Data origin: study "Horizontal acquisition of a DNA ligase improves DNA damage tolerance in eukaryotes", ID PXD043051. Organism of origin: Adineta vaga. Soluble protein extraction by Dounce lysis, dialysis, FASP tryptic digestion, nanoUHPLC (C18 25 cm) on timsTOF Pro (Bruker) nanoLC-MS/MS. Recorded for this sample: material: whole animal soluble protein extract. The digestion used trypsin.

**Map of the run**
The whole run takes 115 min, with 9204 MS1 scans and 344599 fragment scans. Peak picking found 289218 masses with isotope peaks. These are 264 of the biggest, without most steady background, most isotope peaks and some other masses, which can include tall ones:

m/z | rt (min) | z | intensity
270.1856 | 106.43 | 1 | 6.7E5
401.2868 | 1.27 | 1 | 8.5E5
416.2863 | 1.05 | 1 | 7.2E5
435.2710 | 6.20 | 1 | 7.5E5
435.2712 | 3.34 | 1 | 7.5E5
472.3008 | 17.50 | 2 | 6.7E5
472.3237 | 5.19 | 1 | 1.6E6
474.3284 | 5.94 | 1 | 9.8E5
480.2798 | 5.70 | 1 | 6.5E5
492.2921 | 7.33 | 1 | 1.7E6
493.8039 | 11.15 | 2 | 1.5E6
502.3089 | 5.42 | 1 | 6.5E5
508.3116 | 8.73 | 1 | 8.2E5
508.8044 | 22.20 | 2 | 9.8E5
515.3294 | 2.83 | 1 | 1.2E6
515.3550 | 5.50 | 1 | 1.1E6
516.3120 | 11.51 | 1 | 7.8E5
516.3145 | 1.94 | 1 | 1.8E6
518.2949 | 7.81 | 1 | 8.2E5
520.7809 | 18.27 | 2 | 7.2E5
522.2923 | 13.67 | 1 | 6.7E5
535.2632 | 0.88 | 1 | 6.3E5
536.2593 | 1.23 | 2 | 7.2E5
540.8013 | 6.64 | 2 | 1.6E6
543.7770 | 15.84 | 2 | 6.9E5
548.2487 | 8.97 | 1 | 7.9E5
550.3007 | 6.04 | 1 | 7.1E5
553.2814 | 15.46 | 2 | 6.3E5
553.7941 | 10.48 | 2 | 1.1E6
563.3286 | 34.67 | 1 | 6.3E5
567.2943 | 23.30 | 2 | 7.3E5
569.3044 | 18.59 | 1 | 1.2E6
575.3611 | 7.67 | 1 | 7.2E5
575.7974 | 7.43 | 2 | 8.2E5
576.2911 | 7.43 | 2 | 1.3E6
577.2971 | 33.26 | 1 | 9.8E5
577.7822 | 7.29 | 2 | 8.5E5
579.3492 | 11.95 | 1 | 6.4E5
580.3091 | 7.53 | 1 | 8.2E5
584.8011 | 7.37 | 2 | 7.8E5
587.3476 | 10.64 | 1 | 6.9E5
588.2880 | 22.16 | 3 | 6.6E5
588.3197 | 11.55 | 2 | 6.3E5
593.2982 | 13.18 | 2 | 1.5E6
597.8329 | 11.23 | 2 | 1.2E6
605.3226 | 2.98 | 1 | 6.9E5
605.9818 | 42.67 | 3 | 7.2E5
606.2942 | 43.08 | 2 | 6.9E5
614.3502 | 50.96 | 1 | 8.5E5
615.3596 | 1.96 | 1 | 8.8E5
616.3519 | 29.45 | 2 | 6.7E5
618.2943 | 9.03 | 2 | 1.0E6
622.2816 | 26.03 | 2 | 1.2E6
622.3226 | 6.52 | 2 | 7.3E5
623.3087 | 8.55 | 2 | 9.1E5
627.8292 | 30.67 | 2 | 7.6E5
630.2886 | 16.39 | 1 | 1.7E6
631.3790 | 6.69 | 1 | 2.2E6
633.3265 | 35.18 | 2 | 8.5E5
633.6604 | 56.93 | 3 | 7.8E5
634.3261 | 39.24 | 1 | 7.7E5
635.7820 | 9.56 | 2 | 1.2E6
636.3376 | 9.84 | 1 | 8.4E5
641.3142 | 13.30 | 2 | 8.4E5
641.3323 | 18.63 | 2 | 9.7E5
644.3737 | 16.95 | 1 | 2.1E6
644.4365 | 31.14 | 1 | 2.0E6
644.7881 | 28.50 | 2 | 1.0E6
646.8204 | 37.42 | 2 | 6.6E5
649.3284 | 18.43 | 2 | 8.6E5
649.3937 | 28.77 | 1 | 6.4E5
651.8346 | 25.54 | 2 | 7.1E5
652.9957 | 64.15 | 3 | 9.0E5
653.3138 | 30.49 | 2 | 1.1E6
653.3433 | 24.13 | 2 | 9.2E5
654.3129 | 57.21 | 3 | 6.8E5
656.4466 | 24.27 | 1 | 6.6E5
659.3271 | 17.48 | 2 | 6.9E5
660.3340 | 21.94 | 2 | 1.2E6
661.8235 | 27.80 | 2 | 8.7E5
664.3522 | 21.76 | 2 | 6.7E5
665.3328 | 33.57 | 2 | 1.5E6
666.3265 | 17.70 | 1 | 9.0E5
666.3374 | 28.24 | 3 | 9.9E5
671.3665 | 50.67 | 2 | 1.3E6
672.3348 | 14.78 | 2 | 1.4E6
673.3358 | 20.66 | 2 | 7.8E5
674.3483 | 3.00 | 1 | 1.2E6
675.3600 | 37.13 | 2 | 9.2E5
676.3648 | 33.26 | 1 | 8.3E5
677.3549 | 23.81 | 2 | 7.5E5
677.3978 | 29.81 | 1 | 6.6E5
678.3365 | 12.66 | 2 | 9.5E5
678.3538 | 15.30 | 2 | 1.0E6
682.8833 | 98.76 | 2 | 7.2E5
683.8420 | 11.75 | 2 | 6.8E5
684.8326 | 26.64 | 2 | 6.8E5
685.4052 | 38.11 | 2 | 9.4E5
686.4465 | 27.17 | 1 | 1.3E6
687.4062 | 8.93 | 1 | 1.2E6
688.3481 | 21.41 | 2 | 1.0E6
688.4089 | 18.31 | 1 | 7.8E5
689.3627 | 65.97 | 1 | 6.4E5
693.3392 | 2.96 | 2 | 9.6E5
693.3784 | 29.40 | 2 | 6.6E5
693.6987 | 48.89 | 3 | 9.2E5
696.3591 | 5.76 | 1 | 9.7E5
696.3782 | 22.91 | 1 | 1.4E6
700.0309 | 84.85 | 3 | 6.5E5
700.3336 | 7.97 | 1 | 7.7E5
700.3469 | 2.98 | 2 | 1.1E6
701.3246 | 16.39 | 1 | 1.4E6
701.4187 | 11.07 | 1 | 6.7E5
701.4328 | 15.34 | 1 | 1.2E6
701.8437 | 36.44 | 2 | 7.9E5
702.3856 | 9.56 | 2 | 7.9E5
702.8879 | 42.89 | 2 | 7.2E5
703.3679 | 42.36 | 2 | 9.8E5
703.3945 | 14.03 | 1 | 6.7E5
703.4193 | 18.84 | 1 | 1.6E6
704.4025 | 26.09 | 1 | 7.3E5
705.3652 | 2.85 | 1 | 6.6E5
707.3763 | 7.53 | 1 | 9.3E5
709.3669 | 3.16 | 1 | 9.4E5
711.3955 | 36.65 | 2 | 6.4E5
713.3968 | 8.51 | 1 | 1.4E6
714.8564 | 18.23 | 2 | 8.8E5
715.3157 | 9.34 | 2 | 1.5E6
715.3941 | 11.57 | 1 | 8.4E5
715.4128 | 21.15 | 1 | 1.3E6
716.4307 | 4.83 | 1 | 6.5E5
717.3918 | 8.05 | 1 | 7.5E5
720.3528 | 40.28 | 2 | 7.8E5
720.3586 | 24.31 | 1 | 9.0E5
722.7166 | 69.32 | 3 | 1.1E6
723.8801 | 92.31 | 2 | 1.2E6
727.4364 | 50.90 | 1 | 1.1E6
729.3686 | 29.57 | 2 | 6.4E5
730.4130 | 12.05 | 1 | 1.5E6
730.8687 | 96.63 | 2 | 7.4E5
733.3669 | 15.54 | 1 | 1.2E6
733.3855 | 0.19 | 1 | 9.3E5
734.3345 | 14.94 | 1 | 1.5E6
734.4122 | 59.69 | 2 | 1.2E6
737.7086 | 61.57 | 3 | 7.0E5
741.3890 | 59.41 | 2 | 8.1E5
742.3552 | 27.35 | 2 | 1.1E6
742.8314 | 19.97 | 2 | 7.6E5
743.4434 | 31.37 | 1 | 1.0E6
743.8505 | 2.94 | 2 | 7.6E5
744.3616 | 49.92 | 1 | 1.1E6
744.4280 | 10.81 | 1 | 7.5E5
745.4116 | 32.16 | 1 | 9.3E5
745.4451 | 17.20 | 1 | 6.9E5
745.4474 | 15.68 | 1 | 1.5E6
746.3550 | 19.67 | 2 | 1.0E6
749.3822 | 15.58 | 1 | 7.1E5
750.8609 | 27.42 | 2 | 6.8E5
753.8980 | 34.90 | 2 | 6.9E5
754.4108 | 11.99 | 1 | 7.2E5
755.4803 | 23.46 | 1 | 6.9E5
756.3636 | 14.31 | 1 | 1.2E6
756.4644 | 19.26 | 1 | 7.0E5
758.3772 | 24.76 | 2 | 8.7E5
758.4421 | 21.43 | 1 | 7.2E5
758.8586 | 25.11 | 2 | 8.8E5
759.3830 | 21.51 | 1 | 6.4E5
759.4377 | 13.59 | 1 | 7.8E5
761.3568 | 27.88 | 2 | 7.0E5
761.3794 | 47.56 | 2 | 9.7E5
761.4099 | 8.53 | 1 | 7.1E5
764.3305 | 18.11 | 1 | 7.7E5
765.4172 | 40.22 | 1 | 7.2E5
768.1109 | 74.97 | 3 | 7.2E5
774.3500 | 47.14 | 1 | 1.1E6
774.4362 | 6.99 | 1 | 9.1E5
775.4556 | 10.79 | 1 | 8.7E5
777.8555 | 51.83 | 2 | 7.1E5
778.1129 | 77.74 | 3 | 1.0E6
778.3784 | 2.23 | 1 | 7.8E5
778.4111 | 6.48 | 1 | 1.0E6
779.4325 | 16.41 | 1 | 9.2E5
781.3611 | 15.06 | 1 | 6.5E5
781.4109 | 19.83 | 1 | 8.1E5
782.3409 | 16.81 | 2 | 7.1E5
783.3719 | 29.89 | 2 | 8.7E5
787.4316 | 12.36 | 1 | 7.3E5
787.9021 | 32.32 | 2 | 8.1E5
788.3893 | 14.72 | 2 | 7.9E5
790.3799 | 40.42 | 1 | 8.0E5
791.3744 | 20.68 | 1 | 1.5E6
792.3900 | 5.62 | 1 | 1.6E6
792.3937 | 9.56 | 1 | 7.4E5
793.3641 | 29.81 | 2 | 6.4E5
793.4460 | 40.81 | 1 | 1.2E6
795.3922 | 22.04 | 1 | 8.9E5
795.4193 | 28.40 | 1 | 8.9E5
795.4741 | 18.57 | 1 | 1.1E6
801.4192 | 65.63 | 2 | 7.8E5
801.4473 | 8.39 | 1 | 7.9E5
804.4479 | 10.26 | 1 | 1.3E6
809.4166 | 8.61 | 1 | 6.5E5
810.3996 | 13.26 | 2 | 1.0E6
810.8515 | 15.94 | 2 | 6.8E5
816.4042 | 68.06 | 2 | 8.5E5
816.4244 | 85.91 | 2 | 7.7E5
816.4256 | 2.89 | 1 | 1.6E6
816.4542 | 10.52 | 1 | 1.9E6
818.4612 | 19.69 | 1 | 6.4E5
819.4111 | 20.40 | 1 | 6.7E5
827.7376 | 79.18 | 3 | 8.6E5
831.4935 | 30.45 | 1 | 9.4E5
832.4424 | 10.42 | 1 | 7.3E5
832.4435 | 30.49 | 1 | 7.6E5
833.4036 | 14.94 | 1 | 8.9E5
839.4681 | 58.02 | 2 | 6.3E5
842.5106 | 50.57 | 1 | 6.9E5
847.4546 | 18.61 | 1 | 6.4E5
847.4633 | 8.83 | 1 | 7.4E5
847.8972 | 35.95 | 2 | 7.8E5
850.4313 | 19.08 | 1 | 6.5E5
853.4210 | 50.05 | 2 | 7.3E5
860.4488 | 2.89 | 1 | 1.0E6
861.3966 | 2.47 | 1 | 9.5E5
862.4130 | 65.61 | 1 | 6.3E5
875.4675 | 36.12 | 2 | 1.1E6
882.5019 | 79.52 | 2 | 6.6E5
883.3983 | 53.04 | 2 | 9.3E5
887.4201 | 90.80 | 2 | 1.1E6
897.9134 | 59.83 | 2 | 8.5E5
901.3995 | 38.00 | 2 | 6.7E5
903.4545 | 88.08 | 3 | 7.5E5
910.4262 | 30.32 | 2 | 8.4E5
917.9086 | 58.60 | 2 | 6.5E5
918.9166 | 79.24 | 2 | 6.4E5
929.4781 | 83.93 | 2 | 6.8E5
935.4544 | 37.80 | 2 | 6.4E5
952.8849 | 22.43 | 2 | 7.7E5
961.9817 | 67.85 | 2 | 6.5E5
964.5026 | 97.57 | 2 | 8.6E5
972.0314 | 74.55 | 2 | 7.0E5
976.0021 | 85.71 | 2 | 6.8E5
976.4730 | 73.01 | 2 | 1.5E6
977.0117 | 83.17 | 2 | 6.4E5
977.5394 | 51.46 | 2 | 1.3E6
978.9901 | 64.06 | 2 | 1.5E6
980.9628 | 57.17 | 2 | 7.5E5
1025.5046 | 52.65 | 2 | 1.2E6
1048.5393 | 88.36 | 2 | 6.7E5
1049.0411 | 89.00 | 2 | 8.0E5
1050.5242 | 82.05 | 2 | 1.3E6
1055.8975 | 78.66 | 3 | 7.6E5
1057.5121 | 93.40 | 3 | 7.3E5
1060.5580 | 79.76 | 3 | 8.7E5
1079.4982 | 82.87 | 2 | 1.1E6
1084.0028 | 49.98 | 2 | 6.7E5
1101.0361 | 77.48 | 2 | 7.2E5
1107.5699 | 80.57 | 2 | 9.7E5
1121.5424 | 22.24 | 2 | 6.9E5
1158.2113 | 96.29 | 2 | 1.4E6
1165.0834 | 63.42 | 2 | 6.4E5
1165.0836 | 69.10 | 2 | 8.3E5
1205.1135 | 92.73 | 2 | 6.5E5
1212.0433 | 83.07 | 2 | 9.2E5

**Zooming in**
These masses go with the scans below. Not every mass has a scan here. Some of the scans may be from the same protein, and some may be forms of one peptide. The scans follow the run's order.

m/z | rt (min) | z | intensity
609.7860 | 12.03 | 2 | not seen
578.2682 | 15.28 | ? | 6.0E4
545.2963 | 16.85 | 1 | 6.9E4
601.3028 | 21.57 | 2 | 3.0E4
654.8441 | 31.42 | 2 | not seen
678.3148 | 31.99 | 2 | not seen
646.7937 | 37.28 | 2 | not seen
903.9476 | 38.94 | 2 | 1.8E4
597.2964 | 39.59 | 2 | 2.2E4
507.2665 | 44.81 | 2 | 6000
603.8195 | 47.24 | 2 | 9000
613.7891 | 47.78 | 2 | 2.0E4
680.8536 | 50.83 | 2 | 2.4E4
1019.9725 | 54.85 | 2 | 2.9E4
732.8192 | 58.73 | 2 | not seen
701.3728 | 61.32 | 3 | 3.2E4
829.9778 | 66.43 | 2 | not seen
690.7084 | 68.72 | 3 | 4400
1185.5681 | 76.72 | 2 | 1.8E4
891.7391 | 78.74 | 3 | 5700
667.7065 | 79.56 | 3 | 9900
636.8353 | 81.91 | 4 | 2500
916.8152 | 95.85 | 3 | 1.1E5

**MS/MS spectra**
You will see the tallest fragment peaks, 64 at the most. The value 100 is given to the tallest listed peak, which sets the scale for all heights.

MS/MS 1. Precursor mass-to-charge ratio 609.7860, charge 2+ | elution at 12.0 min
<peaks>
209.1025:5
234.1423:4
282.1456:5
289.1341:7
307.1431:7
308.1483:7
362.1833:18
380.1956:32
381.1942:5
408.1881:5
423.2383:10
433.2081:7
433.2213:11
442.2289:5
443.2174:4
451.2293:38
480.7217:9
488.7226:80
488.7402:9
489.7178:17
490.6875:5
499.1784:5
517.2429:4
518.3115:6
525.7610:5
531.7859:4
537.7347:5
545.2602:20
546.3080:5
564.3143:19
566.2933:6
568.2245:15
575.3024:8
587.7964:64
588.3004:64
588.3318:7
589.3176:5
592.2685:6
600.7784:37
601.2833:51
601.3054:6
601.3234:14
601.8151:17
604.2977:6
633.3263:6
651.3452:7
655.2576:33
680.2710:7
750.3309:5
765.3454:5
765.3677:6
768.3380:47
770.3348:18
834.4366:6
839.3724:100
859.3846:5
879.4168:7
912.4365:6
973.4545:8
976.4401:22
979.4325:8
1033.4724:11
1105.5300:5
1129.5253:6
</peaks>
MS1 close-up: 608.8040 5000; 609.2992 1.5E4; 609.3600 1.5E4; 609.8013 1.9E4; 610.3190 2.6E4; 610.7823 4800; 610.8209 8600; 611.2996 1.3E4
Fragment ions: y2+ at 307.1431 | y3+ at 408.1881 | y4+ at 568.2245 | y5+ at 655.2576 | y6+ at 768.3380 | y7+ at 839.3724 | y8+ at 976.4401 | y8++ at 488.7226 | y9++ at 545.2602 | b3+ at 380.1956 | b4+ at 451.2293 | b5+ at 564.3143 | b6+ at 651.3452 | b8+ at 912.4365 | y2-H2O+ at 289.1341 | y6-H2O+ at 750.3309 | b3-H2O+ at 362.1833 | b4-H2O+ at 433.2213 | b5-H2O+ at 546.3080 | b6-H2O+ at 633.3263 | a4+ at 423.2383 | parent-H2O++ at 600.7784 | internal HA at 209.1025 | parent-H2O++ iso1 at 601.2833
Matches:
  EIHALSC[Carbamidomethyl]TC[Carbamidomethyl]K 99%
Protein: a variant or close relative of Acyl-coenzyme A oxidase (XAT740_LOCUS13840, A0A814HQZ8, Adineta ricciae)

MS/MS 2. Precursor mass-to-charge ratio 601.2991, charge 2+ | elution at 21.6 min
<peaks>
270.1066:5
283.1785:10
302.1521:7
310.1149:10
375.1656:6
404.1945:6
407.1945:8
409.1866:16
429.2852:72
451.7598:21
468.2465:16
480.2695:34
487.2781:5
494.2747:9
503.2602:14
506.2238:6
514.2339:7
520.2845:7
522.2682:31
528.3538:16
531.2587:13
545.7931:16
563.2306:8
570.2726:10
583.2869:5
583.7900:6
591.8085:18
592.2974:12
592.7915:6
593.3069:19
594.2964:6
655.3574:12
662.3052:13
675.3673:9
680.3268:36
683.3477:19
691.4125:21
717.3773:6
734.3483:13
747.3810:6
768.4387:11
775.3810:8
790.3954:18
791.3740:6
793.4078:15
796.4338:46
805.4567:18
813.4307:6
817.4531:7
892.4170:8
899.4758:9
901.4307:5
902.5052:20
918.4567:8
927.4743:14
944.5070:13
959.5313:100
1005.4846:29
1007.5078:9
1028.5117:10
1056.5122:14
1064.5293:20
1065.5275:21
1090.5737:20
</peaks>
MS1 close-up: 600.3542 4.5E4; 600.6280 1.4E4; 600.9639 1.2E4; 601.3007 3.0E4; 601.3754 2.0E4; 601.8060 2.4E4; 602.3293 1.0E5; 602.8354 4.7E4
Fragment ions: y4+ at 468.2465 | y6+ at 680.3268 | y7+ at 793.4078 | y9+ at 1007.5078 | y10+ at 1064.5293 | b3+ at 310.1149 | b4+ at 409.1866 | b5+ at 522.2682 | b7+ at 734.3483 | b8+ at 791.3740 | b9+ at 892.4170 | a5+ at 494.2747 | parent-H2O++ at 592.2974 | internal PDG at 270.1066 | y10+ iso1 at 1065.5275
Matches:
  HGDVLPDGTYK 99%
Protein: Acyl-coenzyme A oxidase (XAT740_LOCUS13840, A0A814HQZ8, Adineta ricciae)

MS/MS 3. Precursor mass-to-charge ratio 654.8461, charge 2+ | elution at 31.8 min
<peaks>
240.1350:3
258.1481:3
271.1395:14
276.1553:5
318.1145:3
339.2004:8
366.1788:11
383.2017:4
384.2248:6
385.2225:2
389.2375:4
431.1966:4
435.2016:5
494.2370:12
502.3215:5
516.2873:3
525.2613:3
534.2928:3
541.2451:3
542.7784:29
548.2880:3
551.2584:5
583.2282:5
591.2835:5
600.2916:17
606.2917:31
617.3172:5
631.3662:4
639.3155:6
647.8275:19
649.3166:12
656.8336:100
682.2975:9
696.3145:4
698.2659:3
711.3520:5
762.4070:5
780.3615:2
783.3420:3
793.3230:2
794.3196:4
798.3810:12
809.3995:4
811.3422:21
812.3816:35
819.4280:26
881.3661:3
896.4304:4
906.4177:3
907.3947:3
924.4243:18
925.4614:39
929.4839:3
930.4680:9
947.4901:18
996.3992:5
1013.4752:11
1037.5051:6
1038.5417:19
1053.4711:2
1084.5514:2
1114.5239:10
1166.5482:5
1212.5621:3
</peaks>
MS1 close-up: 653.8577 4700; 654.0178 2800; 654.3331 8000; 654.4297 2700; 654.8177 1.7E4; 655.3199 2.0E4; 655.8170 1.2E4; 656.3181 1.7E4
Fragment ions: y5+ at 534.2928 | y6+ at 649.3166 | y7+ at 812.3816 | y8+ at 925.4614 | y9+ at 1038.5417 | b3+ at 271.1395 | b4+ at 384.2248 | y5-H2O+ at 516.2873 | y11-H2O++ at 617.3172
Matches:
  GNVILYDQSTAK 90%
Protein: WD repeat-containing protein 19 (EDS130_LOCUS21385, A0A813YFR9, Adineta ricciae)

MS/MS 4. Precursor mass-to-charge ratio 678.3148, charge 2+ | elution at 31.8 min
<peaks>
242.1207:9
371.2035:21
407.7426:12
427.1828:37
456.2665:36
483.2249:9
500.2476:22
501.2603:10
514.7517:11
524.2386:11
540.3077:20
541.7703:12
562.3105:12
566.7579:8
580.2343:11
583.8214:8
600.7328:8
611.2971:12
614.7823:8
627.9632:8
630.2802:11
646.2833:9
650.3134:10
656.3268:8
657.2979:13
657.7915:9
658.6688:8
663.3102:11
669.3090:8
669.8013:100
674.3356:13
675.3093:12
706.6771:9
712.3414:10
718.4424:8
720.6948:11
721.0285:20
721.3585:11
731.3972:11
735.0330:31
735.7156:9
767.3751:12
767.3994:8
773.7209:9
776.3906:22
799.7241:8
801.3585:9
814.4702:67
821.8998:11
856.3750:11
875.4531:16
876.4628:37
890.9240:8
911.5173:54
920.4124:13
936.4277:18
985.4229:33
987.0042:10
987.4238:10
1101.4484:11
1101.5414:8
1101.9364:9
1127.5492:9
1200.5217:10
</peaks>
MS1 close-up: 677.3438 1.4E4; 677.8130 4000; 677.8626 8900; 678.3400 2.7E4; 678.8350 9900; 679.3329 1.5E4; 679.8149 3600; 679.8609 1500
Fragment ions: y4+ at 580.2343 | y6+ at 856.3750 | y7+ at 985.4229 | b3+ at 371.2035 | b4+ at 500.2476 | b5+ at 663.3102 | b6+ at 776.3906 | b7+ at 936.4277 | b4-NH3+ at 483.2249 | b5-NH3+ at 646.2833 | parent-H2O++ at 669.3090 | parent-NH3++ at 669.8013
Matches:
  RVDEYLC[Carbamidomethyl]MNR 99%
Protein: cyclin-dependent kinase (EDS130_LOCUS14169, A0A814FJW6, Adineta ricciae)

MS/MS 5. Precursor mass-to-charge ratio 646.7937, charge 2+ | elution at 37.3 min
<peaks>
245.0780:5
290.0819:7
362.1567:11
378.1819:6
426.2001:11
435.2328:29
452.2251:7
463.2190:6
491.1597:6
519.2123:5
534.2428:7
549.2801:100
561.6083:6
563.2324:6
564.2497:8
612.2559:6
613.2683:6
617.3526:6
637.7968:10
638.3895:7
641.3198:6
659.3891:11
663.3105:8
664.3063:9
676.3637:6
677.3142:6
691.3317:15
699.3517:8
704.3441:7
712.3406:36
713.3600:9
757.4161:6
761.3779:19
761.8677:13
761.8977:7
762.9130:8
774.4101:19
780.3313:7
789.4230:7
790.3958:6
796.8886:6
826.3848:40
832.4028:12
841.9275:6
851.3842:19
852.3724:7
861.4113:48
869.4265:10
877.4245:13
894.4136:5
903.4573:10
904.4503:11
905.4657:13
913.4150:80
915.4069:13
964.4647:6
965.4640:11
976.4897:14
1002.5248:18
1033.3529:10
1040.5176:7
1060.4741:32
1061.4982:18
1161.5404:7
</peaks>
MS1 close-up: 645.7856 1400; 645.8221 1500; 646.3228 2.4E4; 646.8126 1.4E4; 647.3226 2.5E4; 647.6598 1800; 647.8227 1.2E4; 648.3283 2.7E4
Fragment ions: y3+ at 452.2251 | y4+ at 549.2801 | y5+ at 712.3406 | y6+ at 826.3848 | y7+ at 913.4150 | y9+ at 1161.5404 | b3-H2O+ at 362.1567 | b5-H2O+ at 563.2324
Matches:
  MTFSNYPYNR 99%
Protein: cyclin-dependent kinase (EDS130_LOCUS14169, A0A814FJW6, Adineta ricciae)

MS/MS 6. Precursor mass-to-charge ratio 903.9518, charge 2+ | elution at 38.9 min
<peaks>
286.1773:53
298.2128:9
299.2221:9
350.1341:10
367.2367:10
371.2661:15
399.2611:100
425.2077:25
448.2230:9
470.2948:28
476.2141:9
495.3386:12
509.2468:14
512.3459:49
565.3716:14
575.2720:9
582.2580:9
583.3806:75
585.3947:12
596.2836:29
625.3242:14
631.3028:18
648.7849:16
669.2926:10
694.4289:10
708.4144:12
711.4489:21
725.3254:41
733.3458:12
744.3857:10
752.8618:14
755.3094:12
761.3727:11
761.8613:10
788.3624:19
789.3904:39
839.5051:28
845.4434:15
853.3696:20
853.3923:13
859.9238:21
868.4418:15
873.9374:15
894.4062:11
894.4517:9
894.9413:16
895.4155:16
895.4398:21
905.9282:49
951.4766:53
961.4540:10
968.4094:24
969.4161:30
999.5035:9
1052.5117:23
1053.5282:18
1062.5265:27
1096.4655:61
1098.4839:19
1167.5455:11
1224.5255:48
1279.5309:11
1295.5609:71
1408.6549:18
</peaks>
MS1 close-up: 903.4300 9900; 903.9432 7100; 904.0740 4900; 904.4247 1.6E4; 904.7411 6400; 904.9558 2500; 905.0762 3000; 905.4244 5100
Fragment ions: y4+ at 509.2468 | y5+ at 596.2836 | y6+ at 725.3254 | y7+ at 853.3696 | y8+ at 968.4094 | y9+ at 1096.4655 | y10+ at 1224.5255 | y11+ at 1295.5609 | y12+ at 1408.6549 | y13++ at 761.3727 | b3+ at 286.1773 | b4+ at 399.2611 | b5+ at 512.3459 | b6+ at 583.3806 | b7+ at 711.4489 | b8+ at 839.5051 | y13-NH3++ at 752.8618 | b6-H2O+ at 565.3716 | a4+ at 371.2661 | parent-H2O++ at 894.9413 | parent-NH3++ at 895.4398 | internal AII at 298.2128
Matches:
  TAIIIAQQDQESGNYR 99%
Protein: WD repeat-containing protein 19 (EDS130_LOCUS21385, A0A813YFR9, Adineta ricciae)

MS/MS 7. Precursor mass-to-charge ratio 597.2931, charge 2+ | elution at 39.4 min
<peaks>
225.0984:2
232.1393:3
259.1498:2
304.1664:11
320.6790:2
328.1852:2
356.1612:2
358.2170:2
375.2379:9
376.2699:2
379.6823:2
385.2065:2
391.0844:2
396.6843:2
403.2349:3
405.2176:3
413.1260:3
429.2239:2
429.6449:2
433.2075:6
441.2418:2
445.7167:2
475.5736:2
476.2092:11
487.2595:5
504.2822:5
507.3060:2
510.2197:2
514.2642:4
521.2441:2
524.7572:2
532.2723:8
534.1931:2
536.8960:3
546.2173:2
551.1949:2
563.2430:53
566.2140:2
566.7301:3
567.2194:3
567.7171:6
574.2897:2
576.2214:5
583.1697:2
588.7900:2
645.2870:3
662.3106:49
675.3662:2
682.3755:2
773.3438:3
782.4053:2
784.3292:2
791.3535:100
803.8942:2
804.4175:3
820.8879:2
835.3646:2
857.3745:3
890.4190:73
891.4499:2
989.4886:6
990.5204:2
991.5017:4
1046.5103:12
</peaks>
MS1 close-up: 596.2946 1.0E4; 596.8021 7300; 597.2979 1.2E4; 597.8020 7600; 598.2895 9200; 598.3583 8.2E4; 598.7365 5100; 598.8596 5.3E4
Fragment ions: y2+ at 232.1393 | y4+ at 476.2092 | y5+ at 563.2430 | y6+ at 662.3106 | y7+ at 791.3535 | y8+ at 890.4190 | y8++ at 445.7167 | y9+ at 989.4886 | y10+ at 1046.5103 | b3+ at 304.1664 | b4+ at 403.2349 | b5+ at 532.2723 | y5-NH3+ at 546.2173 | y6-NH3+ at 645.2870 | y7-H2O+ at 773.3438 | b5-H2O+ at 514.2642 | a4+ at 375.2379 | a5+ at 504.2822 | internal VVE at 328.1852 | internal GVVE at 385.2065
Matches:
  FGVVEVSEDGR 99%
Protein: Glucose-1-phosphate adenylyltransferase (EDS130_LOCUS15144, A0A814H5M8, Adineta ricciae)

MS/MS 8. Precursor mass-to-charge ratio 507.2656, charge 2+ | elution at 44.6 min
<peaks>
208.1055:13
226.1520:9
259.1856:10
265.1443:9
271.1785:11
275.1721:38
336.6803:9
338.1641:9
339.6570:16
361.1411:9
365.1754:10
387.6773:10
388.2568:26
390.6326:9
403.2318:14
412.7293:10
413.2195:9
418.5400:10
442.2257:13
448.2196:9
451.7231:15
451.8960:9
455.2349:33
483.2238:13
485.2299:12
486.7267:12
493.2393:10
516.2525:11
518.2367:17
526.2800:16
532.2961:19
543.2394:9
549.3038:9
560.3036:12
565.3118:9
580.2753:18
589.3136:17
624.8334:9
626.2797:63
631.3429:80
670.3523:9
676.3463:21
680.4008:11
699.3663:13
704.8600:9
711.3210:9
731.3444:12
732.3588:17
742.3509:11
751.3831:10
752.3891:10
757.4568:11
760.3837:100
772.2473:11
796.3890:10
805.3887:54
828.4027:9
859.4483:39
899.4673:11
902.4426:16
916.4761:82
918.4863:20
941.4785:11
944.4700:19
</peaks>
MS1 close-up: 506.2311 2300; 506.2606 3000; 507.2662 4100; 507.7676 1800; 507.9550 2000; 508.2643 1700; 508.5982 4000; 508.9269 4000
Fragment ions: y3+ at 275.1721 | y4+ at 388.2568 | y6+ at 560.3036 | y7+ at 631.3429 | y8+ at 760.3837 | y9+ at 859.4483 | y10+ at 916.4761 | b7+ at 626.2797 | b9+ at 796.3890 | b6-H2O+ at 493.2393
Matches:
  PGVEAGDIGAK 99%
Protein: Acyl-coenzyme A oxidase (XAT740_LOCUS13840, A0A814HQZ8, Adineta ricciae)

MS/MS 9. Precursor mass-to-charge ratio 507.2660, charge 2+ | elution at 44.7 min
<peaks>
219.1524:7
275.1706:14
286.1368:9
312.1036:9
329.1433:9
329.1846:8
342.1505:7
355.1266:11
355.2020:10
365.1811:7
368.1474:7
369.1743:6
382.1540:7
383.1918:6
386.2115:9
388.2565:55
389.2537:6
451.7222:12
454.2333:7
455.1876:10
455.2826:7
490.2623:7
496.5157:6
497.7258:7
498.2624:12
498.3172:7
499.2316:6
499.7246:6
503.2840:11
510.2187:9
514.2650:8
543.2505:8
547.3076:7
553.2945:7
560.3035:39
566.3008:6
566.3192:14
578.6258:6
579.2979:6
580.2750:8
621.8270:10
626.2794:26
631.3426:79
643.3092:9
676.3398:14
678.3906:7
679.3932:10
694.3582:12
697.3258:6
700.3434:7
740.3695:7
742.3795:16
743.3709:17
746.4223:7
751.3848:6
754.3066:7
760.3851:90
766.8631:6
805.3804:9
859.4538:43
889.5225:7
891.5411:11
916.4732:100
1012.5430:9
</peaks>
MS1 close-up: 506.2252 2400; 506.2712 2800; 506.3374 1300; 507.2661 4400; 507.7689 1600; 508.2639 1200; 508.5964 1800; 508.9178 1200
Same precursor as scan 8 and at about the same time. Recurring here: that scan's b7+, y3+, y4+, y6+, y7+, y8+, y9+ and y10+.
Fragment ions: y3+ at 275.1706 | y4+ at 388.2565 | y5+ at 503.2840 | y6+ at 560.3035 | y7+ at 631.3426 | y8+ at 760.3851 | y9+ at 859.4538 | y10+ at 916.4732 | b4+ at 383.1918 | b5+ at 454.2333 | b7+ at 626.2794 | y8-H2O+ at 742.3795 | b4-H2O+ at 365.1811 | parent-H2O++ at 498.2624
Matches:
  PGVEAGDIGAK 99%
Protein: Acyl-coenzyme A oxidase (XAT740_LOCUS13840, A0A814HQZ8, Adineta ricciae)

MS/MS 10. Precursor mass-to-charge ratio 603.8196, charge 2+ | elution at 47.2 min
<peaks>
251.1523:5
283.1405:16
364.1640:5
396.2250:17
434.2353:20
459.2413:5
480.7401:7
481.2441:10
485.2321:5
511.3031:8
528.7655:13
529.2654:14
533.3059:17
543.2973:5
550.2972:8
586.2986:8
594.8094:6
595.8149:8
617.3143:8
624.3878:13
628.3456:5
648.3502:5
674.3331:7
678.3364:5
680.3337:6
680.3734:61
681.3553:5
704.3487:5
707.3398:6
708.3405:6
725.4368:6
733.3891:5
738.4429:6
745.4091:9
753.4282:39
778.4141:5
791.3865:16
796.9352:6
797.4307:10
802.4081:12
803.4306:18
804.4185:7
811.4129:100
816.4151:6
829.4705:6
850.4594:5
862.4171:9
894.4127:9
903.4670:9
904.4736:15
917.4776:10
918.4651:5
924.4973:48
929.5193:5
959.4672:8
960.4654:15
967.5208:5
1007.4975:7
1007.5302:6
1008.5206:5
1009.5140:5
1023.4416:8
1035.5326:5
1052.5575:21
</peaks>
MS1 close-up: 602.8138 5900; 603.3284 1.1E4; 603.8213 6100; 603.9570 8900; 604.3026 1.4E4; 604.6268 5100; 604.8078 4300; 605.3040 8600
Fragment ions: y4+ at 434.2353 | y5+ at 533.3059 | y6+ at 680.3734 | y7+ at 811.4129 | y8+ at 924.4973 | y9+ at 1052.5575 | b3+ at 283.1405 | b4+ at 396.2250 | b6+ at 674.3331 | y9-NH3+ at 1035.5326 | parent-H2O++ at 594.8094 | internal PQIMF at 617.3143
Matches:
  GPQIMFVGTTR 98%
Protein: WD repeat-containing protein 19 (EDS130_LOCUS21385, A0A813YFR9, Adineta ricciae)

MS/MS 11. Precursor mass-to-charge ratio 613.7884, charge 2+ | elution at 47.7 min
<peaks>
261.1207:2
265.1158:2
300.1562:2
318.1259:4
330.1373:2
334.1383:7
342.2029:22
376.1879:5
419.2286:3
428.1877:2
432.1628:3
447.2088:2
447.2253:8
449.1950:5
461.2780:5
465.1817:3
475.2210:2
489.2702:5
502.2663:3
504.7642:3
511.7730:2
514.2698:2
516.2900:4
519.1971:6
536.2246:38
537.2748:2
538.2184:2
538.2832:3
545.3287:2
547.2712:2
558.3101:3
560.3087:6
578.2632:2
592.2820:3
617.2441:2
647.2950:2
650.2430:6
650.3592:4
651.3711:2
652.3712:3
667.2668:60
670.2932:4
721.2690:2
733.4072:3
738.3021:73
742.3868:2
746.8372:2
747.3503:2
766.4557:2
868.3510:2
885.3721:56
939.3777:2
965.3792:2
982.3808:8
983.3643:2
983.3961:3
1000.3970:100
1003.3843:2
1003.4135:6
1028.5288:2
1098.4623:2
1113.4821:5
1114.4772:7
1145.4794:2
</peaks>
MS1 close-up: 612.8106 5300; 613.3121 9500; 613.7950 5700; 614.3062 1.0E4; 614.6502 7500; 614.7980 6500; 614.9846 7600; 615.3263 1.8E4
Fragment ions: y3+ at 449.1950 | y4+ at 536.2246 | y5+ at 667.2668 | y5++ at 334.1383 | y6+ at 738.3021 | y7+ at 885.3721 | y8+ at 1000.3970 | y9+ at 1113.4821 | b3+ at 342.2029 | b4+ at 489.2702 | b5+ at 560.3087 | y2-NH3+ at 318.1259 | y3-NH3+ at 432.1628 | y4-NH3+ at 519.1971 | y5-NH3+ at 650.2430 | y7-NH3+ at 868.3510 | y8-H2O+ at 982.3808 | y8-NH3+ at 983.3643 | a4+ at 461.2780 | internal IDF at 376.1879 | internal IDFA at 447.2253 | internal DFAM at 465.1817 | y9+ iso1 at 1114.4772
Matches:
  LIDFAMSNC[Carbamidomethyl]R 99%
Protein: Glucose-1-phosphate adenylyltransferase (EDS130_LOCUS15144, A0A814H5M8, Adineta ricciae)

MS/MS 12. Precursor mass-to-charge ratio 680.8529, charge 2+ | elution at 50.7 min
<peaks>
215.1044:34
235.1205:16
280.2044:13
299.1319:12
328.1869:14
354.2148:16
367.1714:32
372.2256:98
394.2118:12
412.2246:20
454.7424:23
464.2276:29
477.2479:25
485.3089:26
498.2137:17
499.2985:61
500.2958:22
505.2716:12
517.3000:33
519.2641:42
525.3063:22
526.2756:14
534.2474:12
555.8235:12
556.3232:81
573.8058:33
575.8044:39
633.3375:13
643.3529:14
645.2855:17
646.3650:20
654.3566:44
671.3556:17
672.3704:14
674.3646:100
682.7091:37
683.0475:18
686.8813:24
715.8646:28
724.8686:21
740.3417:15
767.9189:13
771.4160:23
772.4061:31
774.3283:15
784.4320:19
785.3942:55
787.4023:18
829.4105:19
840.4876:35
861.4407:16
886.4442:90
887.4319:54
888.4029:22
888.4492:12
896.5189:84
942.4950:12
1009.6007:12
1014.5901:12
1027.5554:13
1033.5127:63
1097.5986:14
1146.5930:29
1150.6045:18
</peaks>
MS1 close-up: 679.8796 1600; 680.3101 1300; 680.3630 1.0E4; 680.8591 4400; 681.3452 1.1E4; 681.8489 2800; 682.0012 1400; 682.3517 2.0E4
Fragment ions: y4+ at 517.3000 | y5+ at 654.3566 | y6+ at 785.3942 | y7+ at 886.4442 | y8+ at 1033.5127 | y9+ at 1146.5930 | y9++ at 573.8058 | b2+ at 215.1044 | b3+ at 328.1869 | internal TMHQ at 498.2137
Matches:
  DVLFTMHQELK 99%
Protein: WD repeat-containing protein 19 (EDS130_LOCUS21385, A0A813YFR9, Adineta ricciae)

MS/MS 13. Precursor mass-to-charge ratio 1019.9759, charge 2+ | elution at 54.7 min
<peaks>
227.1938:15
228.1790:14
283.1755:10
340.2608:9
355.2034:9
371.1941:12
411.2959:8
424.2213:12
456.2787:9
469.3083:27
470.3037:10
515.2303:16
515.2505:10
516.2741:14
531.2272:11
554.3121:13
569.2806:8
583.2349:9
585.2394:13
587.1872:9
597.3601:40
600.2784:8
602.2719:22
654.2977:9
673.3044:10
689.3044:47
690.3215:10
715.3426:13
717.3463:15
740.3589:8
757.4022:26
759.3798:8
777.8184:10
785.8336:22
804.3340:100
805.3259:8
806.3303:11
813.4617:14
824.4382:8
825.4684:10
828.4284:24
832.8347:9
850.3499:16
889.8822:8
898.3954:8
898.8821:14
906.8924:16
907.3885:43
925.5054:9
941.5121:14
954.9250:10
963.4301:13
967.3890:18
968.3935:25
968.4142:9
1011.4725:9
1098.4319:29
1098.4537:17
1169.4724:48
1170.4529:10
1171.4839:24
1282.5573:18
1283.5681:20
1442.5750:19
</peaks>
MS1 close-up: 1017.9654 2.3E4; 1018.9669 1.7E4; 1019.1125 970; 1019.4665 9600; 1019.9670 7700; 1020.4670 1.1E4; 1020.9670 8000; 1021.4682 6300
Fragment ions: y3+ at 355.2034 | y4+ at 515.2303 | y5+ at 602.2719 | y6+ at 689.3044 | y7+ at 804.3340 | y8+ at 967.3890 | y9+ at 1098.4319 | y10+ at 1169.4724 | y10++ at 585.2394 | y11+ at 1282.5573 | y12+ at 1442.5750 | y13++ at 785.8336 | y14++ at 850.3499 | y15++ at 906.8924 | y16++ at 963.4301 | b3+ at 340.2608 | b4+ at 469.3083 | b5+ at 597.3601 | b6+ at 757.4022 | b8+ at 941.5121 | y16-NH3++ at 954.9250 | b6-NH3+ at 740.3589 | parent-NH3++ at 1011.4725 | internal LEQ at 371.1941 | internal LEQC[Carbamidomethyl] at 531.2272 | y11+ iso1 at 1283.5681
Matches:
  IILEQC[Carbamidomethyl]LAMYDSSC[Carbamidomethyl]HAK 99%
Protein: a variant or close relative of Acyl-coenzyme A oxidase (XAT740_LOCUS13840, A0A814HQZ8, Adineta ricciae)

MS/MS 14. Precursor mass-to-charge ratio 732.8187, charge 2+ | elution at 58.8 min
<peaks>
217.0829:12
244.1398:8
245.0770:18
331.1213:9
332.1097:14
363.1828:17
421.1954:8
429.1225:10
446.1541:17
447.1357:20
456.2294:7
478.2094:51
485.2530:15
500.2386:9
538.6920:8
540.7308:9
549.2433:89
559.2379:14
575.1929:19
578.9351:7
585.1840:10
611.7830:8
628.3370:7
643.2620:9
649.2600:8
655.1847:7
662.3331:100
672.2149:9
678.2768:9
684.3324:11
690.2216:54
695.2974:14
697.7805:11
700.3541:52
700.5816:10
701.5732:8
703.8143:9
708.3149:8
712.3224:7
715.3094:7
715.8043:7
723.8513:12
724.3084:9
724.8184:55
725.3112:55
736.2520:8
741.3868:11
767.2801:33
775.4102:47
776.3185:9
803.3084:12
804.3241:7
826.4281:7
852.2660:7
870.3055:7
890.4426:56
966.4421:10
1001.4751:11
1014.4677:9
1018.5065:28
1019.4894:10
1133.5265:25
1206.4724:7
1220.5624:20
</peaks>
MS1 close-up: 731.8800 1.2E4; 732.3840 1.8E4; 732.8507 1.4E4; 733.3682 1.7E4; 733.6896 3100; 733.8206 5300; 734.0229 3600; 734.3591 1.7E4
Fragment ions: y3+ at 363.1828 | y4+ at 478.2094 | y5+ at 549.2433 | y6+ at 662.3331 | y7+ at 775.4102 | y8+ at 890.4426 | y9+ at 1018.5065 | y10+ at 1133.5265 | y11+ at 1220.5624 | b2+ at 245.0770 | b3+ at 332.1097 | b4+ at 447.1357 | b5+ at 575.1929 | b6+ at 690.2216 | b7+ at 803.3084 | y9-NH3+ at 1001.4751 | b4-H2O+ at 429.1225 | b6-H2O+ at 672.2149 | a2+ at 217.0829 | parent-NH3++ at 724.3084 | internal SDQD at 446.1541
Matches:
  DESDQDLLADMGR 99%
Protein: Acyl-coenzyme A oxidase (XAT740_LOCUS13840, A0A814HQZ8, Adineta ricciae)

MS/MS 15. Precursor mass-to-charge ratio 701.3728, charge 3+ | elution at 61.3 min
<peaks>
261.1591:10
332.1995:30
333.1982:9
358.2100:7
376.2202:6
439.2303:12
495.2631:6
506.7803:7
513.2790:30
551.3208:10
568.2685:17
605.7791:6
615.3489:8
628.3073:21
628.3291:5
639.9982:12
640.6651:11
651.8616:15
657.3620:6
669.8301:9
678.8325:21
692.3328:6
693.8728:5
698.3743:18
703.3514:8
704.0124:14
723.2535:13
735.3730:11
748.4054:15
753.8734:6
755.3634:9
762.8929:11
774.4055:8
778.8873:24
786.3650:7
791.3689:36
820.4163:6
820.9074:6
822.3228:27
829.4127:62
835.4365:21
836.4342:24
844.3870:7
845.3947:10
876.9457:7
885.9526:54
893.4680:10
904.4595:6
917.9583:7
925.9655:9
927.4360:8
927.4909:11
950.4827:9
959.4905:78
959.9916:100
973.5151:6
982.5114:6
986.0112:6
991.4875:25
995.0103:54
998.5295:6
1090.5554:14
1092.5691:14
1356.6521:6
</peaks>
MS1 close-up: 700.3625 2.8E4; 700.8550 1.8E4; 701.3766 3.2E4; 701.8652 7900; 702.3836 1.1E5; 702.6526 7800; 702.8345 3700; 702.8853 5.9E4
Fragment ions: y3+ at 376.2202 | y4+ at 513.2790 | y5+ at 628.3073 | y6+ at 791.3689 | y7+ at 904.4595 | y8+ at 991.4875 | y9+ at 1090.5554 | y11+ at 1356.6521 | y11++ at 678.8325 | y12++ at 735.3730 | y13++ at 778.8873 | y14++ at 829.4127 | y15++ at 885.9526 | y16++ at 959.4905 | y16+++ at 639.9982 | y17++ at 995.0103 | b3+ at 332.1995 | b9++ at 506.7803 | y3-H2O+ at 358.2100 | y4-H2O+ at 495.2631 | y11-H2O++ at 669.8301 | y14-H2O++ at 820.4163 | y14-NH3++ at 820.9074 | y15-H2O++ at 876.9457 | y16-H2O++ at 950.4827 | y17-H2O++ at 986.0112 | b6-H2O+ at 615.3489 | internal FL at 261.1591 | internal TSLH at 439.2303 | y16++ iso1 at 959.9916
Matches:
  IAFLTSLHEVSIYDHQTK 99%
Protein: WD repeat-containing protein 19 (EDS130_LOCUS21385, A0A813YFR9, Adineta ricciae)

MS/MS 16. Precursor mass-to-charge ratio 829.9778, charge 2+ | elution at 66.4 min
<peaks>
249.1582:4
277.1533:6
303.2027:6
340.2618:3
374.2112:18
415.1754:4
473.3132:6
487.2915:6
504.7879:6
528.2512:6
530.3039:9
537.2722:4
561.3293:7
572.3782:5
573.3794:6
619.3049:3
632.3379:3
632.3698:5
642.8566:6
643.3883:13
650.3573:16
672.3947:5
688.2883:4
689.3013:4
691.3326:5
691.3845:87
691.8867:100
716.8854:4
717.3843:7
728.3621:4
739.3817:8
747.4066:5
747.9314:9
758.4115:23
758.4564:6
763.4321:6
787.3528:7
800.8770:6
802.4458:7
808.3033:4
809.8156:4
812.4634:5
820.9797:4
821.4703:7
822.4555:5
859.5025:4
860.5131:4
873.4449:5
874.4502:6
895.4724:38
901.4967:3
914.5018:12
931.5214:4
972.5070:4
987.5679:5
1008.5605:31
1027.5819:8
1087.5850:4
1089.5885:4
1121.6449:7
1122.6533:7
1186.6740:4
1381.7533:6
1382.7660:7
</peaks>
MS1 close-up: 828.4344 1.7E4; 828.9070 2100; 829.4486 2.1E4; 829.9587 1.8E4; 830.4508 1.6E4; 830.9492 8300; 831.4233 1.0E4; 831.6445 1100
Fragment ions: y8+ at 914.5018 | y9+ at 1027.5819 | y12++ at 716.8854 | b5+ at 632.3698 | b8+ at 931.5214 | b9++ at 530.3039 | y10-H2O+ at 1122.6533 | b11-H2O++ at 642.8566 | b13-H2O++ at 747.9314 | parent-H2O++ at 820.9797 | parent-NH3++ at 821.4703
Matches:
  LLEYLLGEKDQIPK 90%
Protein: a variant or close relative of WD repeat-containing protein 19 (EDS130_LOCUS21385, A0A813YFR9, Adineta ricciae)

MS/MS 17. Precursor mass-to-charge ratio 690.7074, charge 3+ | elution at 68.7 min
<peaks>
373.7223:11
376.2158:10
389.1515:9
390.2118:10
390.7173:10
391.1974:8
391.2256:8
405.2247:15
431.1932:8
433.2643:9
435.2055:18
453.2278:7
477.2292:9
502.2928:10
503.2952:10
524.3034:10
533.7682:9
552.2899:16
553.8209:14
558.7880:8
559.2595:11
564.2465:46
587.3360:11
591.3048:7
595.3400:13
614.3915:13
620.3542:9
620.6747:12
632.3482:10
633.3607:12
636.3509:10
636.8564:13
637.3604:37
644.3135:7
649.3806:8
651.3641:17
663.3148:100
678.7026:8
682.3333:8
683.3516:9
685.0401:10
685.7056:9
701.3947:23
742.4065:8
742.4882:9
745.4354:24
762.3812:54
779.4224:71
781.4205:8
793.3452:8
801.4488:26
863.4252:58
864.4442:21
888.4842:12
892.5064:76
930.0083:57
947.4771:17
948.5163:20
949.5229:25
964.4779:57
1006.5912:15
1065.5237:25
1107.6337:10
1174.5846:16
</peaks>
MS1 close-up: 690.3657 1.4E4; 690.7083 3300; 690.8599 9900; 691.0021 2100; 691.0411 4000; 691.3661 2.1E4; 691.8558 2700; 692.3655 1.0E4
Fragment ions: y3+ at 435.2055 | y4+ at 564.2465 | y5+ at 663.3148 | y6+ at 762.3812 | y7+ at 863.4252 | y8+ at 964.4779 | y9+ at 1065.5237 | b4+ at 453.2278 | b5+ at 552.2899 | b6+ at 651.3641 | b7+ at 779.4224 | b7++ at 390.2118 | b8+ at 892.5064 | b9++ at 503.2952 | b10++ at 553.8209 | b6-H2O+ at 633.3607 | b11-H2O++ at 595.3400 | b14-NH3++ at 745.4354 | parent-NH3+++ at 685.0401 | internal VEC[Carbamidomethyl] at 389.1515 | internal PAHV at 405.2247 | internal PAHVVQ at 632.3482
Matches:
  FPAHVVQILTTTVVEC[Carbamidomethyl]QK 99%
Protein: a variant or close relative of WD repeat-containing protein 19 (EDS130_LOCUS21385, A0A813YFR9, Adineta ricciae)

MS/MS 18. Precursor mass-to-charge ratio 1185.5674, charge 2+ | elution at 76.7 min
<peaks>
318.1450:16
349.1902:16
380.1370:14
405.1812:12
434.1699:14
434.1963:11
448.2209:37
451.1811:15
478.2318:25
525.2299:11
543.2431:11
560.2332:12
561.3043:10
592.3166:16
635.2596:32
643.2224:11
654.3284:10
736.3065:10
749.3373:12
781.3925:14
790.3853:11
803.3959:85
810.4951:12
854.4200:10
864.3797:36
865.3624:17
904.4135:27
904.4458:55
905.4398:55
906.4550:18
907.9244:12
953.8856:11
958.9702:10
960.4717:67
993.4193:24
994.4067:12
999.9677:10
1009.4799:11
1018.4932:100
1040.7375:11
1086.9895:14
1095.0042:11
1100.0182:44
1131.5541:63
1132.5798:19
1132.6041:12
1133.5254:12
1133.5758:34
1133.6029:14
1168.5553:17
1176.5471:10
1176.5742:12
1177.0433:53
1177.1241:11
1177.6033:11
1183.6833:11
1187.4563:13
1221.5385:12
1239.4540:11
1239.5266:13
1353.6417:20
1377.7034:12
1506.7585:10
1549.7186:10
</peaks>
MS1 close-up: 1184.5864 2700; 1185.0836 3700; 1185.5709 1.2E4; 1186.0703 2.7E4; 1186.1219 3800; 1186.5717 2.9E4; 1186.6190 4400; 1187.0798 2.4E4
Fragment ions: y3+ at 349.1902 | y4+ at 478.2318 | y7+ at 803.3959 | y8+ at 904.4458 | y9+ at 1018.4932 | y10+ at 1131.5541 | y12+ at 1377.7034 | y13+ at 1506.7585 | y17++ at 960.4717 | b4+ at 451.1811 | b6+ at 635.2596 | b7+ at 736.3065 | b8+ at 864.3797 | b9+ at 993.4193 | y18-NH3++ at 1009.4799 | b3-H2O+ at 318.1450 | b11-H2O+ at 1221.5385 | b14-H2O+ at 1549.7186 | parent-H2O++ at 1176.5471 | parent-NH3++ at 1177.0433 | internal PSTQE at 543.2431
Matches:
  ATYDPSTQEFVLNTPDIEAMK 99%
Protein: a variant or close relative of Acyl-coenzyme A oxidase (XAT740_LOCUS13840, A0A814HQZ8, Adineta ricciae)

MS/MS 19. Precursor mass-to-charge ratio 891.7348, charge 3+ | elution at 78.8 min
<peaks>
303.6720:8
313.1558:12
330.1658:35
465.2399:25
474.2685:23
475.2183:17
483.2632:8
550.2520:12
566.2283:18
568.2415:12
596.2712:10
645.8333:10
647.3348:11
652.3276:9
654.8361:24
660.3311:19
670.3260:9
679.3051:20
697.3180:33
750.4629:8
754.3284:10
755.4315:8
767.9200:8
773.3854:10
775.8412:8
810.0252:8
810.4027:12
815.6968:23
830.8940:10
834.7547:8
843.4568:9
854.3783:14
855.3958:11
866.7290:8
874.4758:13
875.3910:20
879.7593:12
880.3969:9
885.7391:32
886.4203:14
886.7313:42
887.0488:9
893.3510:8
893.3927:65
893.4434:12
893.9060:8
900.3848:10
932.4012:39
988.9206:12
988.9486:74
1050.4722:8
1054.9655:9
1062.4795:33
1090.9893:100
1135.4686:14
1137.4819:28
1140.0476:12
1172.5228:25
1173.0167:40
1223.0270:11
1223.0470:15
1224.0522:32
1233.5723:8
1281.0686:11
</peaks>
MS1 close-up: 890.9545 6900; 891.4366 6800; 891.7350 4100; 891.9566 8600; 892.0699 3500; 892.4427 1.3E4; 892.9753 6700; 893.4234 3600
Fragment ions: y4+ at 474.2685 | y6+ at 660.3311 | y15++ at 875.3910 | y16++ at 932.4012 | y17++ at 988.9486 | y18++ at 1062.4795 | y19++ at 1090.9893 | y20++ at 1172.5228 | y21++ at 1223.0470 | y21+++ at 815.6968 | b3+ at 330.1658 | b5+ at 550.2520 | b6+ at 697.3180 | b7+ at 810.4027 | b13++ at 754.3284 | b15++ at 900.3848 | b4-H2O+ at 475.2183 | b6-H2O+ at 679.3051 | parent-H2O+++ at 885.7391 | y20++ iso1 at 1173.0167
Matches:
  LDTYGFLNDSN[Deamidated]EHEYTLADAIDR 85%
  LDTYGFLN[Deamidated]DSNEHEYTLADAIDR 10%
Protein: WD repeat-containing protein 19 (EDS130_LOCUS21385, A0A813YFR9, Adineta ricciae)

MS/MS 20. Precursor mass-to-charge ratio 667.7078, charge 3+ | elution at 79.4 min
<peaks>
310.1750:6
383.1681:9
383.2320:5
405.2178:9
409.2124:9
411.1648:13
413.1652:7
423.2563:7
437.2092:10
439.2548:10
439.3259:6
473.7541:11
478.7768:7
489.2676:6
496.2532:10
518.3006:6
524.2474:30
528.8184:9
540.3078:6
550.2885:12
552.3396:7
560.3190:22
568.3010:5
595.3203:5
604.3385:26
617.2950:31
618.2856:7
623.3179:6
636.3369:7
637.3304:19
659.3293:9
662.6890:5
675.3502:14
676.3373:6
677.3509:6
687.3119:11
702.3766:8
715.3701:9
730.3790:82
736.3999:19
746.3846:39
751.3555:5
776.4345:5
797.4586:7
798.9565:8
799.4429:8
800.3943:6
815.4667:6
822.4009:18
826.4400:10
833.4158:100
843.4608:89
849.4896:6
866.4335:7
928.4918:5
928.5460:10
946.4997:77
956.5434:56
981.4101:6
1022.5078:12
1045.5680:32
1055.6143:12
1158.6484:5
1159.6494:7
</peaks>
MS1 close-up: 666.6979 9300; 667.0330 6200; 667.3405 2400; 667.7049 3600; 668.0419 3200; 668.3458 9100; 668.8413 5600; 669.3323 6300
Fragment ions: none made
Matches: not identified

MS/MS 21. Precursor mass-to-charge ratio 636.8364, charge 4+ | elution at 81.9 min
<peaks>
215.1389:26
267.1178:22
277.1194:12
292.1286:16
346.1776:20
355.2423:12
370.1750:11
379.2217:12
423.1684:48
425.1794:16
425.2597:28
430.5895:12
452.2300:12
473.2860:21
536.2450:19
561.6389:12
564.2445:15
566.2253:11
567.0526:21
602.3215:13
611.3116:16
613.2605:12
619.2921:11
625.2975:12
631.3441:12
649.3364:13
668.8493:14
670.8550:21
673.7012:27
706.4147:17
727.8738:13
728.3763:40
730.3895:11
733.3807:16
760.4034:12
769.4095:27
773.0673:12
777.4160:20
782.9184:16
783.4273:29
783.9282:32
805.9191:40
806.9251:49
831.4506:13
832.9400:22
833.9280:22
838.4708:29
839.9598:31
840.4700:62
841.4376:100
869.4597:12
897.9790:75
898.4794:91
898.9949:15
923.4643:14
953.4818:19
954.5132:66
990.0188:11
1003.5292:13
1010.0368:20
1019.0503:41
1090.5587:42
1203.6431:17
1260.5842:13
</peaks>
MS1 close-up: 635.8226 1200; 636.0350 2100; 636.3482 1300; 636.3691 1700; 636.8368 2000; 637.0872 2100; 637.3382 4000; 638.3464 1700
Fragment ions: y3+ at 425.2597 | y6+ at 838.4708 | y7+ at 953.4818 | y8+ at 1090.5587 | y9+ at 1203.6431 | y9++ at 602.3215 | y10++ at 670.8550 | y11++ at 727.8738 | y12++ at 777.4160 | y13++ at 805.9191 | y14++ at 841.4376 | y15++ at 897.9790 | y16++ at 954.5132 | b2+ at 215.1389 | b3+ at 346.1776 | y14-NH3++ at 832.9400 | y17-NH3++ at 1010.0368 | b5-H2O+ at 619.2921 | internal MYQ at 423.1684 | y15++ iso1 at 898.4794
Matches:
  TLMYQLLAGVNHLHDNWIIHR 99%
Protein: cyclin-dependent kinase (EDS130_LOCUS14169, A0A814FJW6, Adineta ricciae)

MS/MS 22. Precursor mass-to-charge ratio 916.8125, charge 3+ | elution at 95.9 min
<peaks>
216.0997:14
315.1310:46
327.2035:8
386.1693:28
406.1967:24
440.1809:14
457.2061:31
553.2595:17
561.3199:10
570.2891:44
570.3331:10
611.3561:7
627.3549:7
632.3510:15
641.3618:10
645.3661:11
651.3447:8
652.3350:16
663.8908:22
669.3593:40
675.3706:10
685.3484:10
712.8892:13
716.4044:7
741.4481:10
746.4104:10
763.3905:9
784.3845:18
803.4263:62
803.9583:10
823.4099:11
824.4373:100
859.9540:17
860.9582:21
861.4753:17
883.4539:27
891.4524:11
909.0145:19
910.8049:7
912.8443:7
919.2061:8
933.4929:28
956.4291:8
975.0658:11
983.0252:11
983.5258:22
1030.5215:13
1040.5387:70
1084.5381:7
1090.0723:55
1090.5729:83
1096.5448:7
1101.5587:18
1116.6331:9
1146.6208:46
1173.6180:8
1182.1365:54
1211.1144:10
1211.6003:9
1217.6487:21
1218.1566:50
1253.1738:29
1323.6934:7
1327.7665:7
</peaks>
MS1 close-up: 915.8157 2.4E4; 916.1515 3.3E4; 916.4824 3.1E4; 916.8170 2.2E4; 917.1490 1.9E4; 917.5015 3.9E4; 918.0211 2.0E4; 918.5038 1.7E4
Fragment ions: none made
Matches: no confident match

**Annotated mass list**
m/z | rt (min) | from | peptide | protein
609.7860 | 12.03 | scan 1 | EIHALSC[Carbamidomethyl]TC[Carbamidomethyl]K | a variant or close relative of Acyl-coenzyme A oxidase (A0A814HQZ8)
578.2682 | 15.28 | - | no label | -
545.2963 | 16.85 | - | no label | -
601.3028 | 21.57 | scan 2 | HGDVLPDGTYK | Acyl-coenzyme A oxidase (A0A814HQZ8)
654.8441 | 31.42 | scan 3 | GNVILYDQSTAK | WD repeat-containing protein 19 (A0A813YFR9)
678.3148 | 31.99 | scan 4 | RVDEYLC[Carbamidomethyl]MNR | cyclin-dependent kinase (A0A814FJW6)
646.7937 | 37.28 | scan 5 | MTFSNYPYNR | cyclin-dependent kinase (A0A814FJW6)
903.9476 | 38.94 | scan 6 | TAIIIAQQDQESGNYR | WD repeat-containing protein 19 (A0A813YFR9)
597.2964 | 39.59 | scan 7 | FGVVEVSEDGR | Glucose-1-phosphate adenylyltransferase (A0A814H5M8)
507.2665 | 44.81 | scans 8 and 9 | PGVEAGDIGAK | Acyl-coenzyme A oxidase (A0A814HQZ8)
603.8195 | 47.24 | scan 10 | GPQIMFVGTTR | WD repeat-containing protein 19 (A0A813YFR9)
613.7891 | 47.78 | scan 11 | LIDFAMSNC[Carbamidomethyl]R | Glucose-1-phosphate adenylyltransferase (A0A814H5M8)
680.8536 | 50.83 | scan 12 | DVLFTMHQELK | WD repeat-containing protein 19 (A0A813YFR9)
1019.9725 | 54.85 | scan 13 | IILEQC[Carbamidomethyl]LAMYDSSC[Carbamidomethyl]HAK | a variant or close relative of Acyl-coenzyme A oxidase (A0A814HQZ8)
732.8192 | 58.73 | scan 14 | DESDQDLLADMGR | Acyl-coenzyme A oxidase (A0A814HQZ8)
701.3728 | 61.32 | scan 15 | IAFLTSLHEVSIYDHQTK | WD repeat-containing protein 19 (A0A813YFR9)
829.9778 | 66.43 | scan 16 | LLEYLLGEKDQIPK | a variant or close relative of WD repeat-containing protein 19 (A0A813YFR9)
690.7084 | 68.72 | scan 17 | FPAHVVQILTTTVVEC[Carbamidomethyl]QK | a variant or close relative of WD repeat-containing protein 19 (A0A813YFR9)
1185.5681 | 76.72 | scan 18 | ATYDPSTQEFVLNTPDIEAMK | a variant or close relative of Acyl-coenzyme A oxidase (A0A814HQZ8)
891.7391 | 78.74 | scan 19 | LDTYGFLNDSN[Deamidated]EHEYTLADAIDR (site uncertain) | WD repeat-containing protein 19 (A0A813YFR9)
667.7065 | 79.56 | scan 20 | no label | -
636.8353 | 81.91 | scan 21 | TLMYQLLAGVNHLHDNWIIHR | cyclin-dependent kinase (A0A814FJW6)
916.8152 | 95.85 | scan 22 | no label | -

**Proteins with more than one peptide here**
- Scans 1, 2, 8, 9, 13, 14 and 18: 6 peptides of Acyl-coenzyme A oxidase (XAT740_LOCUS13840, A0A814HQZ8, Adineta ricciae) or of its close relatives.
- Scans 3, 6, 10, 12, 15, 16, 17 and 19: 8 peptides of WD repeat-containing protein 19 (EDS130_LOCUS21385, A0A813YFR9, Adineta ricciae) or of its close relatives.
- Scans 4, 5 and 21: 3 peptides of cyclin-dependent kinase (EDS130_LOCUS14169, A0A814FJW6, Adineta ricciae). These scans cover residues 328-337, 436-456 and 569-578 of its 701 residues.
- Scans 7 and 11: 2 peptides of Glucose-1-phosphate adenylyltransferase (EDS130_LOCUS15144, A0A814H5M8, Adineta ricciae). These scans cover residues 73-82 and 238-248 of its 545 residues.